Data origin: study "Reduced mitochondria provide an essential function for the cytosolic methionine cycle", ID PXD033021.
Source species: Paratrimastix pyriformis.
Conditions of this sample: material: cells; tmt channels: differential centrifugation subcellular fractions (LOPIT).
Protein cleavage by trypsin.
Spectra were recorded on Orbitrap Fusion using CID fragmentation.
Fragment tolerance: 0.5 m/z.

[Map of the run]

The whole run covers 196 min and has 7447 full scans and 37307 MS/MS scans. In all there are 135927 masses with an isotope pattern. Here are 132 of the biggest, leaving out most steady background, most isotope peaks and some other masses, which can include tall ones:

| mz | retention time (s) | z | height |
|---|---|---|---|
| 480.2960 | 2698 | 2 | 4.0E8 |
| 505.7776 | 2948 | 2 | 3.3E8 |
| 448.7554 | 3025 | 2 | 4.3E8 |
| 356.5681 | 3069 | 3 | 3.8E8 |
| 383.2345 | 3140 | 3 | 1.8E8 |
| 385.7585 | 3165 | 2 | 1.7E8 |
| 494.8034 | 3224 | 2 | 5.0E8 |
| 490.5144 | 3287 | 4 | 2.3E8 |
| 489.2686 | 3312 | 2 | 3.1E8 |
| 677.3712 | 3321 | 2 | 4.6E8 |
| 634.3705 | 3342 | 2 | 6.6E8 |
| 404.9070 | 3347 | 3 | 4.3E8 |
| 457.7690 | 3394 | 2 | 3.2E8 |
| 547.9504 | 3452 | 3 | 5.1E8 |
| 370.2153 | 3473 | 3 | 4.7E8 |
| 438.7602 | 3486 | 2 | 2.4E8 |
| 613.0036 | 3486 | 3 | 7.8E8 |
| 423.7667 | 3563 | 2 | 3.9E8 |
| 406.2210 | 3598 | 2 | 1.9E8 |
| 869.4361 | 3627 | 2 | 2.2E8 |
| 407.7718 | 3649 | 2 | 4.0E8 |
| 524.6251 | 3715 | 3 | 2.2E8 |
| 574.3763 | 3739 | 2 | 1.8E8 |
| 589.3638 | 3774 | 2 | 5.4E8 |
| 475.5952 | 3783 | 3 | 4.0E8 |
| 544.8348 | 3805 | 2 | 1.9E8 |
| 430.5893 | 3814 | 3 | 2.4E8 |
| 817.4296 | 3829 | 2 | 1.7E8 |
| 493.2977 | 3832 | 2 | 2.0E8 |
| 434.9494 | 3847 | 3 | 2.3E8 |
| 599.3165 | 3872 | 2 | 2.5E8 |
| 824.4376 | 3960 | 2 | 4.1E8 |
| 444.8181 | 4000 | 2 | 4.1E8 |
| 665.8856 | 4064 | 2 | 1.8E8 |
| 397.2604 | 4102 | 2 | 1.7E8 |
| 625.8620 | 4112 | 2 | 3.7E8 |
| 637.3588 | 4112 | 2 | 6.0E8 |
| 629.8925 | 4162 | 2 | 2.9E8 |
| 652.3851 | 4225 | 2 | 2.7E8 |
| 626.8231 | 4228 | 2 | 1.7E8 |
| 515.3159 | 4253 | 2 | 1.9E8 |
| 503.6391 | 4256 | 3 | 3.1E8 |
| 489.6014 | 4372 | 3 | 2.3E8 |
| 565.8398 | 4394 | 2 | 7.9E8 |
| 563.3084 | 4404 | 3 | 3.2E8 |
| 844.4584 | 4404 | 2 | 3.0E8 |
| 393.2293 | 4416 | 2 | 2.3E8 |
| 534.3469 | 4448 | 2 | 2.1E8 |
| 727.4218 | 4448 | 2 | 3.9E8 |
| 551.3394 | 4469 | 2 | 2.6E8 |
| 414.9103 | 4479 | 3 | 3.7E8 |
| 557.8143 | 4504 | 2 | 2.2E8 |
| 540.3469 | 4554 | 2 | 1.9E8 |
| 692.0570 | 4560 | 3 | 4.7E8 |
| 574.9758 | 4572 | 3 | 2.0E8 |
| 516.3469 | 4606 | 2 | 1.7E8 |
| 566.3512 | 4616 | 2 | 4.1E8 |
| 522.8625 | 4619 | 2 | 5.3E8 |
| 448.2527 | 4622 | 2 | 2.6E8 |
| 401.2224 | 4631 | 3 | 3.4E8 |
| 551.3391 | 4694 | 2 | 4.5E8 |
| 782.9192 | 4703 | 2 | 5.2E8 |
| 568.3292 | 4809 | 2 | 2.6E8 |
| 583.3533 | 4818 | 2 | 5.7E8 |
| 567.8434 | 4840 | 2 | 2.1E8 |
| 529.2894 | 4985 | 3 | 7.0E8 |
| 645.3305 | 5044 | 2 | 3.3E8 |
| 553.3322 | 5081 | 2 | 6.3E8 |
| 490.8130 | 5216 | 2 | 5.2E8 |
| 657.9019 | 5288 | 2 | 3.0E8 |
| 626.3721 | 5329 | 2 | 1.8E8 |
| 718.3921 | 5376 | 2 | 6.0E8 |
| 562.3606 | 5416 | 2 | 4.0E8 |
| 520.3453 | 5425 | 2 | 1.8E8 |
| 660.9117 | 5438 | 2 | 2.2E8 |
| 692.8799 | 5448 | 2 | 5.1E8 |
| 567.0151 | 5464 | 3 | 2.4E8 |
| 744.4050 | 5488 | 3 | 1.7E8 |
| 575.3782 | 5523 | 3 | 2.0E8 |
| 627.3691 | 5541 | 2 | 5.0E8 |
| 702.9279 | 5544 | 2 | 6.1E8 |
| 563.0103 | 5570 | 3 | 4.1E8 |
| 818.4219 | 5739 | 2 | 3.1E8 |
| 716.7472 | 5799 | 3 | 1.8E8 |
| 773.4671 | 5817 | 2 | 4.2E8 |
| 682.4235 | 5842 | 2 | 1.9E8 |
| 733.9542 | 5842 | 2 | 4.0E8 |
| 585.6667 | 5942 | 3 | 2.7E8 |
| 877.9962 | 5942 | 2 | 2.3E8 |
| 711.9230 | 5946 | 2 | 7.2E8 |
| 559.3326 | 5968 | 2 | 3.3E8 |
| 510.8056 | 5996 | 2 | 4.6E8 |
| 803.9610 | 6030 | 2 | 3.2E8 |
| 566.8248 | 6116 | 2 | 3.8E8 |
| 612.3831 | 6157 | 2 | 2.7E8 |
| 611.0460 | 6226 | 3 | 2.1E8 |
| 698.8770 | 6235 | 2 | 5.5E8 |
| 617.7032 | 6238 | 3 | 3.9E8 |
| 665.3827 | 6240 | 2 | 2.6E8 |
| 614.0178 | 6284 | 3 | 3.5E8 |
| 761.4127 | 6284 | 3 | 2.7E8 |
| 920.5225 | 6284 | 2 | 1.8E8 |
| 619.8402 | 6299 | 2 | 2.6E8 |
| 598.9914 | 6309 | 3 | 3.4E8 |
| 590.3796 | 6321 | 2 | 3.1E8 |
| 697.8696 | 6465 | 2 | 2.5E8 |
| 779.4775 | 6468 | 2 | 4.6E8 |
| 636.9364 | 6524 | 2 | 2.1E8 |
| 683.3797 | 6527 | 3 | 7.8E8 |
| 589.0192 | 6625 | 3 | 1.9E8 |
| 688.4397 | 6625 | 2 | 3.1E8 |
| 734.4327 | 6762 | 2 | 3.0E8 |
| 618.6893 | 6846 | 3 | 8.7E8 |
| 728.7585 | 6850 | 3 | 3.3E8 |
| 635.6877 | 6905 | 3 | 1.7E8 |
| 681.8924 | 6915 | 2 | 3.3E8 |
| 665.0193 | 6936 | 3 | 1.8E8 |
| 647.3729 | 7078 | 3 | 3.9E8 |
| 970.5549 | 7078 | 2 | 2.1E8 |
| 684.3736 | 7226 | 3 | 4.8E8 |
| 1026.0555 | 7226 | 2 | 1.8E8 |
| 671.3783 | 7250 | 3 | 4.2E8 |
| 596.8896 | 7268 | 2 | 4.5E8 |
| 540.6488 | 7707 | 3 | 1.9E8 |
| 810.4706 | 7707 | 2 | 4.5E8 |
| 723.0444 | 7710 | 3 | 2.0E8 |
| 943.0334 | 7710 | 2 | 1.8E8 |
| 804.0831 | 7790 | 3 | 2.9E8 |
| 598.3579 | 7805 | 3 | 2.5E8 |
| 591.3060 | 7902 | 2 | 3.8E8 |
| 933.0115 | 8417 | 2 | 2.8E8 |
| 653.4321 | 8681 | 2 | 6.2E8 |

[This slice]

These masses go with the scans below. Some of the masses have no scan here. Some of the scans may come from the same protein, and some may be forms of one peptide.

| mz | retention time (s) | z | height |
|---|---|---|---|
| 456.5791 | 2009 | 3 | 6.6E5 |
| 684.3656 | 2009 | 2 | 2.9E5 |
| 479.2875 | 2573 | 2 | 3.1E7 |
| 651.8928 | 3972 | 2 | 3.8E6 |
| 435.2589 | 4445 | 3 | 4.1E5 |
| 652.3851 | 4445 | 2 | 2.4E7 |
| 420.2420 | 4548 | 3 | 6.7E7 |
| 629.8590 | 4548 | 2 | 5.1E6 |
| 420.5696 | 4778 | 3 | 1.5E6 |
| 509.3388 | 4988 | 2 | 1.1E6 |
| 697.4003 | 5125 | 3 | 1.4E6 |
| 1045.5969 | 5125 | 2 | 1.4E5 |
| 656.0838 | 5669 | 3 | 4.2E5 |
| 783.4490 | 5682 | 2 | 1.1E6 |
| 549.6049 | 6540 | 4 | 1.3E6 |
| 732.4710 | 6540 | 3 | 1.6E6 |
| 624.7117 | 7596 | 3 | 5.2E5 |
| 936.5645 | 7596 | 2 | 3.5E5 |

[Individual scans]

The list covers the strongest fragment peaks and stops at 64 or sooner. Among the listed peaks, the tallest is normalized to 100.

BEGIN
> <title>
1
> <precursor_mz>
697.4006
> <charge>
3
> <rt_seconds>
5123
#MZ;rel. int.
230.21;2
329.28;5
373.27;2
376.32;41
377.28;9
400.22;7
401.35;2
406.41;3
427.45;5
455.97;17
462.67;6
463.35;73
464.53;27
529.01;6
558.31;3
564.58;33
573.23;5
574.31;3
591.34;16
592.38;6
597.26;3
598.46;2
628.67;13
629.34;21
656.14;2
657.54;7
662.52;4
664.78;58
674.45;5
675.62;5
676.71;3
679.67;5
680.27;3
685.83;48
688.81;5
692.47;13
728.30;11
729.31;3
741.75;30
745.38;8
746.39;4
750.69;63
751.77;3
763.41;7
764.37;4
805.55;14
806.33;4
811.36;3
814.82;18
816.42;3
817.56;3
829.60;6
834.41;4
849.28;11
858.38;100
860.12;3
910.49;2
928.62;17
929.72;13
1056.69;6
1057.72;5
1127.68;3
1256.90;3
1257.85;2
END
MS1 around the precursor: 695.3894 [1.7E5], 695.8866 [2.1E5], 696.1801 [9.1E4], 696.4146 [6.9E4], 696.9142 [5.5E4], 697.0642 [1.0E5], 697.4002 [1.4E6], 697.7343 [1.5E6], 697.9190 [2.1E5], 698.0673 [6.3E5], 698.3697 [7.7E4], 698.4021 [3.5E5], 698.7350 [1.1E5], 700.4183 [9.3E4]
Plausible peptides:
#1 [TMT6plex]-TVQVATVQAEAATQSK[TMT6plex] (confidence 0.99)
Peak annotations:
858.38 → b15^2
463.35 → y2
750.69 → b13^2
664.78 → b11^2
376.32 → y1
564.58 → b9^2
741.75 → b13-18^2
464.53 → y2+i
629.34 → b10^2
814.82 → b14^2
928.62 → b7
591.34 → y3
805.55 → b14-18^2
692.47 → y4
929.72 → b7+i
849.28 → b15-18^2
377.28 → y1+i
745.38 → y5-18
657.54 → b4
763.41 → y5
1056.69 → b8
529.01 → b8^2
829.60 → b6
592.38 → y3+i
674.45 → y4-18
1057.72 → b8+i
746.39 → y5-18+i
764.37 → y5+i
816.42 → y6-18
558.31 → b3
1127.68 → b9
910.49 → b7-18

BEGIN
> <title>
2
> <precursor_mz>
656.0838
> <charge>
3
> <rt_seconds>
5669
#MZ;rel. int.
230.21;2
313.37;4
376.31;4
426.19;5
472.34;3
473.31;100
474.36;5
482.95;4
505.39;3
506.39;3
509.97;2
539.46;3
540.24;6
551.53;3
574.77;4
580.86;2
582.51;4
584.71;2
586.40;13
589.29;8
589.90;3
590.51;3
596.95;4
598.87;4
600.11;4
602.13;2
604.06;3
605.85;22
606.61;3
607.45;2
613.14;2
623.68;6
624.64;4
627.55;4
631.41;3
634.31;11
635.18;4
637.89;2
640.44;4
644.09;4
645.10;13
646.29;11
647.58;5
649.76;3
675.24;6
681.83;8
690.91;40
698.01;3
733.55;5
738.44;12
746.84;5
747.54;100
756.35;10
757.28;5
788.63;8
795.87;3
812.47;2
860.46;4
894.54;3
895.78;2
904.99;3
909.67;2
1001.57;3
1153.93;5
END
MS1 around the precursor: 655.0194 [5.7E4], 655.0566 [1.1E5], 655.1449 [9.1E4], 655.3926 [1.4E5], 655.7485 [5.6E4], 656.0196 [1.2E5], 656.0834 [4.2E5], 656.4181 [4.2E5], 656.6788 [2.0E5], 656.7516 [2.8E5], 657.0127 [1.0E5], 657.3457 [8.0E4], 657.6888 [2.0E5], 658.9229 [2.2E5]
Plausible peptides:
#1 IIEK[TMT6plex]PEATVVALPK[TMT6plex] (confidence 0.55)
Peak annotations:
473.31 → y2
747.54 → b12^2
690.91 → b11^2
605.85 → b9^2
586.40 → y3
738.44 → y5-18 or b12-18^2
756.35 → y5
681.83 → b11-18^2
474.36 → y2+i
757.28 → y5+i
640.44 → y4-17
376.31 → y1
627.55 → y10^2

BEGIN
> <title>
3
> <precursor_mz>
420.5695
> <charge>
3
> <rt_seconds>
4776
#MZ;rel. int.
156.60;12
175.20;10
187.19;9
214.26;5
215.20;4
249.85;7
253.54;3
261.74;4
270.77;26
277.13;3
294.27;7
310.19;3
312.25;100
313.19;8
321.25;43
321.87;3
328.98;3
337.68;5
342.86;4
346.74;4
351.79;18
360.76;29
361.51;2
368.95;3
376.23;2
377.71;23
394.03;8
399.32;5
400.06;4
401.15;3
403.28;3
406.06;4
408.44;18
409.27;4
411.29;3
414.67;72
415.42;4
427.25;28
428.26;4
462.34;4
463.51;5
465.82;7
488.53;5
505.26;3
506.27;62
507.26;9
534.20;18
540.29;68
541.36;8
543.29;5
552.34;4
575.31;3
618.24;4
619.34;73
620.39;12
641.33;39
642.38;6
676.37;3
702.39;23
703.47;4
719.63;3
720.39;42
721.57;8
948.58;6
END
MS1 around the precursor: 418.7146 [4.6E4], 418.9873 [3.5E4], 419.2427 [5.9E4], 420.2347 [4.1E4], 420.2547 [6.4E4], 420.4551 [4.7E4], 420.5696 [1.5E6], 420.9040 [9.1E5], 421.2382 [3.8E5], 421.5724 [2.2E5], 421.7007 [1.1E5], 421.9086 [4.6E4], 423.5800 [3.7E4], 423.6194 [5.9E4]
Plausible peptides:
#1 [TMT6plex]-FQ[Deamidated]ITIDHR (confidence 0.90)
Peak annotations:
312.25 → y2
619.34 → b3
414.67 → parent-18^3
540.29 → y4
506.27 → b2
321.25 → y5^2
720.39 → b4
641.33 → y5
360.76 → b4^2
427.25 → y3
270.77 → y4^2
702.39 → b4-18
377.71 → y6^2
351.79 → b4-18^2
408.44 → b5-18^2
534.20 → b7-18^2
620.39 → b3+i
156.60 → y2^2
175.20 → y1
507.26 → b2+i
721.57 → b4+i
541.36 → y4+i
642.38 → y5+i
948.58 → b6
543.29 → b7^2
428.26 → y3+i
703.47 → b4-18+i

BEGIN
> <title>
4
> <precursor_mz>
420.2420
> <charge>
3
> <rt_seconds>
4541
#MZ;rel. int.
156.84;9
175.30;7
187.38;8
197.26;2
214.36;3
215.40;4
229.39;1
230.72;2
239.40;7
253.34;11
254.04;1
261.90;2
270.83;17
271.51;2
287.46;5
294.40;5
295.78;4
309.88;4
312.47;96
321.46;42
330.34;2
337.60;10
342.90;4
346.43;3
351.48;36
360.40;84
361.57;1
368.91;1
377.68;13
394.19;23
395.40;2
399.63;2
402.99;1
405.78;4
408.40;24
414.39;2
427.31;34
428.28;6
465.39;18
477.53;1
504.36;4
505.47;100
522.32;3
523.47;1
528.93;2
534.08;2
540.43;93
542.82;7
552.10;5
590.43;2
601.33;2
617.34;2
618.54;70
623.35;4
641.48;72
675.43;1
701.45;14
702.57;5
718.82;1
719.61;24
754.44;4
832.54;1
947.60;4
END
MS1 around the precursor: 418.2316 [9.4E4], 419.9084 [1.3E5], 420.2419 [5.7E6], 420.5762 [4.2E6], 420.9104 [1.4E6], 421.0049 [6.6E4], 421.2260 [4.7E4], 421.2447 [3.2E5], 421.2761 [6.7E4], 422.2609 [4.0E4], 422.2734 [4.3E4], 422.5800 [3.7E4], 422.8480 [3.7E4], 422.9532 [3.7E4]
Compared with scan 3, this peptide measures about 0.98 Da lighter. The peaks in common include that scan's y2, y2^2, y3, y4, y4^2, y5, y5^2 and y6^2.
Plausible peptides:
#1 [TMT6plex]-FQITIDHR (confidence 0.99)
Peak annotations:
505.47 → b2
312.47 → y2
540.43 → y4
360.40 → b4^2
641.48 → y5
618.54 → b3
321.46 → y5^2
351.48 → b4-18^2
427.31 → y3
719.61 → b4
465.39 → b6-18^2
270.83 → y4^2
377.68 → y6^2
253.34 → b2^2
156.84 → y2^2
175.30 → y1
428.28 → y3+i
294.40 → y2-18
947.60 → b6
754.44 → y6
214.36 → y3^2

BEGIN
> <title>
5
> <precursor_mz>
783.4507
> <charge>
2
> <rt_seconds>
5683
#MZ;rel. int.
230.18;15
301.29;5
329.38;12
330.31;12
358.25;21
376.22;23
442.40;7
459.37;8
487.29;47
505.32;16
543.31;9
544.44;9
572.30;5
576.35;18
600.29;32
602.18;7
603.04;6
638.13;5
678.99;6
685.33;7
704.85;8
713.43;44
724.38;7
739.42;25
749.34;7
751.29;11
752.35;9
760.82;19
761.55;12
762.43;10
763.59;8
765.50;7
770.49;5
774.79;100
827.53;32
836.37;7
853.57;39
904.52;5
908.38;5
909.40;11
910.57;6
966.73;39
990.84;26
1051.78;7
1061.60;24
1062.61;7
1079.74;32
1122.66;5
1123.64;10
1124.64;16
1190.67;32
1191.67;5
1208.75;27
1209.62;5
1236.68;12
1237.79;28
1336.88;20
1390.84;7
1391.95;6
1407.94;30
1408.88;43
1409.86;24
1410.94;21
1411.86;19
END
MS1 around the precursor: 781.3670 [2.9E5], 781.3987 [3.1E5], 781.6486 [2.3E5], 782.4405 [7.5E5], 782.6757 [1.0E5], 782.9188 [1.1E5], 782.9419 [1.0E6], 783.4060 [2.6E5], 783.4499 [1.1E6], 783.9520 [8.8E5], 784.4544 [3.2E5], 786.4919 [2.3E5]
Plausible peptides:
#1 [TMT6plex]-QELLNYAEK[TMT6plex] (confidence 0.99)
Peak annotations:
774.79 → parent-18^2
487.29 → b2
713.43 → b4
966.73 → y6
853.57 → y5
1079.74 → y7
600.29 → b3
1190.67 → b8
827.53 → b5
1208.75 → y8
739.42 → y4
1061.60 → b7
376.22 → y1
358.25 → b1
576.35 → y3
505.32 → y2
459.37 → a2
836.37 → y5-17
1209.62 → y8+i
572.30 → a3

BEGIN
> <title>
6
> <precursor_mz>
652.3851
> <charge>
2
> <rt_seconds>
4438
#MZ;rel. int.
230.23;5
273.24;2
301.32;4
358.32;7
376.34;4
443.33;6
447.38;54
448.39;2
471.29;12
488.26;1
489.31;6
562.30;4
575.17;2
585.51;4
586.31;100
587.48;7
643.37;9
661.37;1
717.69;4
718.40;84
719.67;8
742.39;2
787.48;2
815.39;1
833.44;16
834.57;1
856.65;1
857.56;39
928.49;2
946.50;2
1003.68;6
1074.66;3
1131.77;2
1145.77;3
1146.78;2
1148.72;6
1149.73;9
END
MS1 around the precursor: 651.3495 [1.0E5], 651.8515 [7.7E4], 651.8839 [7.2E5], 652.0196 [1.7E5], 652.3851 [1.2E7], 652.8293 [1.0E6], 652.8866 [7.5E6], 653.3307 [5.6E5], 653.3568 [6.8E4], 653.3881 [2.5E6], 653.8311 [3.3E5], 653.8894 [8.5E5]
Plausible peptides:
#1 [TMT6plex]-AGIN[Deamidated]GVDAK[TMT6plex] (confidence 0.99)
Peak annotations:
586.31 → b4
718.40 → y5
447.38 → y2
857.56 → b7
833.44 → y6
471.29 → b3
587.48 → b4+i
443.33 → a3
1003.68 → y8
376.34 → y1
562.30 → y3
301.32 → b1
448.39 → y2+i
946.50 → y7
742.39 → b6
273.24 → a1
815.39 → y6-18
834.57 → y6+i

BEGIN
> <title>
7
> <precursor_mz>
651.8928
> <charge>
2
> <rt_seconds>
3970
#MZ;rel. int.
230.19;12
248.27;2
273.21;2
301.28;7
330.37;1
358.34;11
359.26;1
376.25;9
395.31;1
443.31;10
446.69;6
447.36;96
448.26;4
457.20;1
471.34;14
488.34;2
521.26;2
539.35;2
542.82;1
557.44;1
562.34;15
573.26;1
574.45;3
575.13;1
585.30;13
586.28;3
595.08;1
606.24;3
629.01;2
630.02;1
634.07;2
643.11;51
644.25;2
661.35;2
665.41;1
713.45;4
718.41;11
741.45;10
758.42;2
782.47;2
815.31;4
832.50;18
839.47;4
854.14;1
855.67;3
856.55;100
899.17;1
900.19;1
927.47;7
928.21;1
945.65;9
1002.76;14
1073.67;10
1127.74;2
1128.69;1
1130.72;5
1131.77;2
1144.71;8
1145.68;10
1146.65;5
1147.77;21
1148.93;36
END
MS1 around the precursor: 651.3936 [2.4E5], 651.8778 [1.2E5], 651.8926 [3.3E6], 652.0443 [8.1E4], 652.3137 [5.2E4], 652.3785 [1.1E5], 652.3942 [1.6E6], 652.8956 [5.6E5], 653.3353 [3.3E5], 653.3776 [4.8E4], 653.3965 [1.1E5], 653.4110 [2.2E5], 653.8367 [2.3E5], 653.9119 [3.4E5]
Against scan 6, the neutral mass is about 0.98 Da lighter. The peaks in common include scan 6's b1, b3, y1, y2, y3 and y5.
Plausible peptides:
#1 [TMT6plex]-AGINGVDAK[TMT6plex] (confidence 0.99)
Peak annotations:
856.55 → b7
447.36 → y2
643.11 → parent-18^2
832.50 → y6
562.34 → y3
471.34 → b3
1002.76 → y8
585.30 → b4
718.41 → y5
358.34 → b2
443.31 → a3
741.45 → b6
945.65 → y7
376.25 → y1
301.28 → b1
927.47 → b8
448.26 → y2+i
713.45 → a6
839.47 → b7-17
586.28 → b4+i
273.21 → a1

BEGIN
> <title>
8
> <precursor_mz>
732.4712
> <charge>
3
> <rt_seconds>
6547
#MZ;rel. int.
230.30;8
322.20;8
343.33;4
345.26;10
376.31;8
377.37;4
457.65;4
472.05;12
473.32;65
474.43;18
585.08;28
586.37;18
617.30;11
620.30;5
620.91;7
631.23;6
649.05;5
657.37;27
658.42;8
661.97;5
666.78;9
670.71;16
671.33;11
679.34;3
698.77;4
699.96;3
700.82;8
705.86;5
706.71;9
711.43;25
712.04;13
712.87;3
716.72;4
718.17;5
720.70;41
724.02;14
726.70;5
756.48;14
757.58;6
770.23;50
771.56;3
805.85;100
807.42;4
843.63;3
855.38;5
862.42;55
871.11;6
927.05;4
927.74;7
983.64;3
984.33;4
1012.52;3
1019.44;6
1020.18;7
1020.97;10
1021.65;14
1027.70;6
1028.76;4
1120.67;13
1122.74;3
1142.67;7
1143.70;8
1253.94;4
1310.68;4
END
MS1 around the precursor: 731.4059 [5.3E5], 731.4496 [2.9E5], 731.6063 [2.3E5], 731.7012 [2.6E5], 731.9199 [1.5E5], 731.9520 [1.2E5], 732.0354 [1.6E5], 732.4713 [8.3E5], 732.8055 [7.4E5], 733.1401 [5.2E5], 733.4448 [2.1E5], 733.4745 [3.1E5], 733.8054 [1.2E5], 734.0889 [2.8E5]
Plausible peptides:
#1 [TMT6plex]-IIEK[TMT6plex]PEATVVALPK[TMT6plex] (confidence 0.99)
Peak annotations:
805.85 → y11^2 or b11^2
473.32 → y2
862.42 → b12^2
770.23 → b10^2
720.70 → b9^2
585.08 → b6^2
657.37 → y4
711.43 → b9-18^2
586.37 → y3
474.43 → y2+i
670.71 → b8^2
1021.65 → b5-18
756.48 → y5
472.05 → b4^2
376.31 → y1
658.42 → y4+i
757.58 → y5+i
1027.70 → y8
661.97 → b8-18^2
620.30 → b7^2
927.05 → y13^2
1028.76 → y8+i
343.33 → b1

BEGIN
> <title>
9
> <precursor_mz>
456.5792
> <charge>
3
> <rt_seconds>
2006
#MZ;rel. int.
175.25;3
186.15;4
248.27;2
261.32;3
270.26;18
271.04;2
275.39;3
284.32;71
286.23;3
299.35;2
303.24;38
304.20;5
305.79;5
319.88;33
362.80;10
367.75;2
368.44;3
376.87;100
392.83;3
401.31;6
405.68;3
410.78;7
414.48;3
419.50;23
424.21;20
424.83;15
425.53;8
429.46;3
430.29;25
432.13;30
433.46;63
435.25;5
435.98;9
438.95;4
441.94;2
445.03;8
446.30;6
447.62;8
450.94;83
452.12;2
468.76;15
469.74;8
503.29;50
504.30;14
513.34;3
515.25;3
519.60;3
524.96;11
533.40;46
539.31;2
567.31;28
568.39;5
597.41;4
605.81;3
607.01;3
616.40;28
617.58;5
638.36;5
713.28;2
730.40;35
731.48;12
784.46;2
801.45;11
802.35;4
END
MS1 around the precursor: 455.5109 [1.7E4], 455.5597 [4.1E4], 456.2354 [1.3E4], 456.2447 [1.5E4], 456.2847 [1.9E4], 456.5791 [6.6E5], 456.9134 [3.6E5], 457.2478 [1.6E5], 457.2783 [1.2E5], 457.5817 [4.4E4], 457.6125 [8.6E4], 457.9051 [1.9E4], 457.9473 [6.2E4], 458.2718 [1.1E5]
Plausible peptides:
#1 [TMT6plex]-AEHANLAEQR (confidence 0.99)
Peak annotations:
376.87 → b5^2
450.94 → parent-18^3
284.32 → b3^2
433.46 → b6^2
503.29 → y4
533.40 → b8^2
303.24 → y2
730.40 → y6
319.88 → b4^2
432.13 → y3
567.31 → b3
616.40 → y5
430.29 → b2
424.21 → b6-18^2
468.76 → b7^2
504.30 → y4+i
731.48 → y6+i
801.45 → y7
401.31 → y7^2
568.39 → b3+i
617.58 → y5+i
638.36 → b4
802.35 → y7+i
597.41 → b9^2
175.25 → y1
286.23 → y2-17
539.31 → a3

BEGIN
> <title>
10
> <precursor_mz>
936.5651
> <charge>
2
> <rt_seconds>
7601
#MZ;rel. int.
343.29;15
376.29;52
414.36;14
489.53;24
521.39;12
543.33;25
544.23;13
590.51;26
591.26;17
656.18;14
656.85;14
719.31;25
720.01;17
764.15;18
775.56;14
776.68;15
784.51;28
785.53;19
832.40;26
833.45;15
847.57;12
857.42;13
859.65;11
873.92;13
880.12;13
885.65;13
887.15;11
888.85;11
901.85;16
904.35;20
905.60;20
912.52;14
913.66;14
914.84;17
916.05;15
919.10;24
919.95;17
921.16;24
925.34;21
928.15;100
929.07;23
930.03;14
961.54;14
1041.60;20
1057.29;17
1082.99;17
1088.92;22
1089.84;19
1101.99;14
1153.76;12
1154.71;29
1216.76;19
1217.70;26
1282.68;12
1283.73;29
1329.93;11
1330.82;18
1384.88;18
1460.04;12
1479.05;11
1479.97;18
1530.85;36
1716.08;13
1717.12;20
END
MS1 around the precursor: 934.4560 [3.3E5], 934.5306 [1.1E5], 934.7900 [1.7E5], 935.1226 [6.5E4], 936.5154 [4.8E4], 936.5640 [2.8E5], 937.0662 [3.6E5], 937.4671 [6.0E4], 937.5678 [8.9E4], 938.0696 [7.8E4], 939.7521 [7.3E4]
Plausible peptides:
#1 [TMT6plex]-IAELQQQLETIK[TMT6plex] (confidence 0.99)
Peak annotations:
376.29 → y1
784.51 → b5
590.51 → y3
832.40 → y5
543.33 → b3
719.31 → y4
489.53 → y2
1088.92 → y7
1216.76 → y8
1089.84 → y7+i
1479.97 → b11-17
343.29 → b1
833.45 → y5+i
912.52 → b6
414.36 → b2
1282.68 → b9
1153.76 → b8
1329.93 → y9

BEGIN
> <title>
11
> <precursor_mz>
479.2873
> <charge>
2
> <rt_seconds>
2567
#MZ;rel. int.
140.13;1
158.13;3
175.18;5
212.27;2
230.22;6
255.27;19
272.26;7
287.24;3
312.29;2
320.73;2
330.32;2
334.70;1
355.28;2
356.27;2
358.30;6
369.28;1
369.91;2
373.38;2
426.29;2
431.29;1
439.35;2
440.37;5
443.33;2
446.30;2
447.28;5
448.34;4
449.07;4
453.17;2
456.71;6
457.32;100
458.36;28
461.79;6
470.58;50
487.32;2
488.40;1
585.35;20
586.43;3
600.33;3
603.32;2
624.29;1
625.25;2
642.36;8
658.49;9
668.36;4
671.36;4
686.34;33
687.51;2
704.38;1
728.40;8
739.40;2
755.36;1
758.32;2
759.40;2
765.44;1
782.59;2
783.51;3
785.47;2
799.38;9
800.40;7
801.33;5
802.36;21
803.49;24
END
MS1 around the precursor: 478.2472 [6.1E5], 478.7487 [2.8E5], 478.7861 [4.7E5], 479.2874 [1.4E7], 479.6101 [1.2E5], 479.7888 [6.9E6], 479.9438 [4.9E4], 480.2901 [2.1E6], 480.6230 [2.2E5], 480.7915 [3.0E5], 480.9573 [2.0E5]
Plausible peptides:
#1 [TMT6plex]-GALNTPR (confidence 0.99)
Peak annotations:
470.58 → parent-18^2
686.34 → b5
585.35 → b4
255.27 → y2-17
658.49 → a5
272.26 → y2
358.30 → b2
175.18 → y1
668.36 → b5-18
671.36 → y6
600.33 → y5
158.13 → y1-17
586.43 → b4+i
783.51 → b6
287.24 → b1
330.32 → a2
687.51 → b5+i

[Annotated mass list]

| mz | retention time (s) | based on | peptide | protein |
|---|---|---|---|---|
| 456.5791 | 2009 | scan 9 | [TMT6plex]-AEHANLAEQR | Nucleoprotein TPR (A0ABQ8U850) |
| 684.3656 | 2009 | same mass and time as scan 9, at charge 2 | [TMT6plex]-AEHANLAEQR | Nucleoprotein TPR (A0ABQ8U850) |
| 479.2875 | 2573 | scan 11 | [TMT6plex]-GALNTPR | 60S ribosomal protein L13 (A0ABQ8UEC2) |
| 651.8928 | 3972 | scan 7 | [TMT6plex]-AGINGVDAK[TMT6plex] | 60S ribosomal protein L13 (A0ABQ8UEC2) |
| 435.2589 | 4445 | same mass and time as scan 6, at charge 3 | [TMT6plex]-AGIN[Deamidated]GVDAK[TMT6plex] | 60S ribosomal protein L13 (A0ABQ8UEC2) |
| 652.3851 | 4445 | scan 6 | [TMT6plex]-AGIN[Deamidated]GVDAK[TMT6plex] | 60S ribosomal protein L13 (A0ABQ8UEC2) |
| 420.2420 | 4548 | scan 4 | [TMT6plex]-FQITIDHR | 60S ribosomal protein L13 (A0ABQ8UEC2) |
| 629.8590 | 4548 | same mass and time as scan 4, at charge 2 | [TMT6plex]-FQITIDHR | 60S ribosomal protein L13 (A0ABQ8UEC2) |
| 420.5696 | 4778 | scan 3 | [TMT6plex]-FQ[Deamidated]ITIDHR | 60S ribosomal protein L13 (A0ABQ8UEC2) |
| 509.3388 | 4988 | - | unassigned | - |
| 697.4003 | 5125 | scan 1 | [TMT6plex]-TVQVATVQAEAATQSK[TMT6plex] | Nucleoprotein TPR (A0ABQ8U850) |
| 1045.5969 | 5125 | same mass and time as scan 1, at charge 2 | [TMT6plex]-TVQVATVQAEAATQSK[TMT6plex] | Nucleoprotein TPR (A0ABQ8U850) |
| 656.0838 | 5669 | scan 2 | IIEK[TMT6plex]PEATVVALPK[TMT6plex] (uncertain) | 60S ribosomal protein L13 (A0ABQ8UEC2), if the peptide is right |
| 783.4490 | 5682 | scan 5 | [TMT6plex]-QELLNYAEK[TMT6plex] | Nucleoprotein TPR (A0ABQ8U850) |
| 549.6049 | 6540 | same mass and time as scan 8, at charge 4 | [TMT6plex]-IIEK[TMT6plex]PEATVVALPK[TMT6plex] | 60S ribosomal protein L13 (A0ABQ8UEC2) |
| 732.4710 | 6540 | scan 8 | [TMT6plex]-IIEK[TMT6plex]PEATVVALPK[TMT6plex] | 60S ribosomal protein L13 (A0ABQ8UEC2) |
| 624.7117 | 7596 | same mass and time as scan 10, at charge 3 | [TMT6plex]-IAELQQQLETIK[TMT6plex] | Nucleoprotein TPR (A0ABQ8U850) |
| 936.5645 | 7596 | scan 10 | [TMT6plex]-IAELQQQLETIK[TMT6plex] | Nucleoprotein TPR (A0ABQ8U850) |

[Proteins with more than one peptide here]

- Scans 1, 5, 9 and 10: 4 peptides of Nucleoprotein TPR (PAPYR_10645, A0ABQ8U850). These scans cover residues 368-376, 733-748, 1036-1047 and 1224-1233 of its 1552 residues.
- Scans 3, 4, 6, 7, 8 and 11: 4 peptides of 60S ribosomal protein L13 (PAPYR_9281, A0ABQ8UEC2). These scans cover residues 83-91, 93-100 and 119-139 of its 150 residues. Scan 2 may belong here too.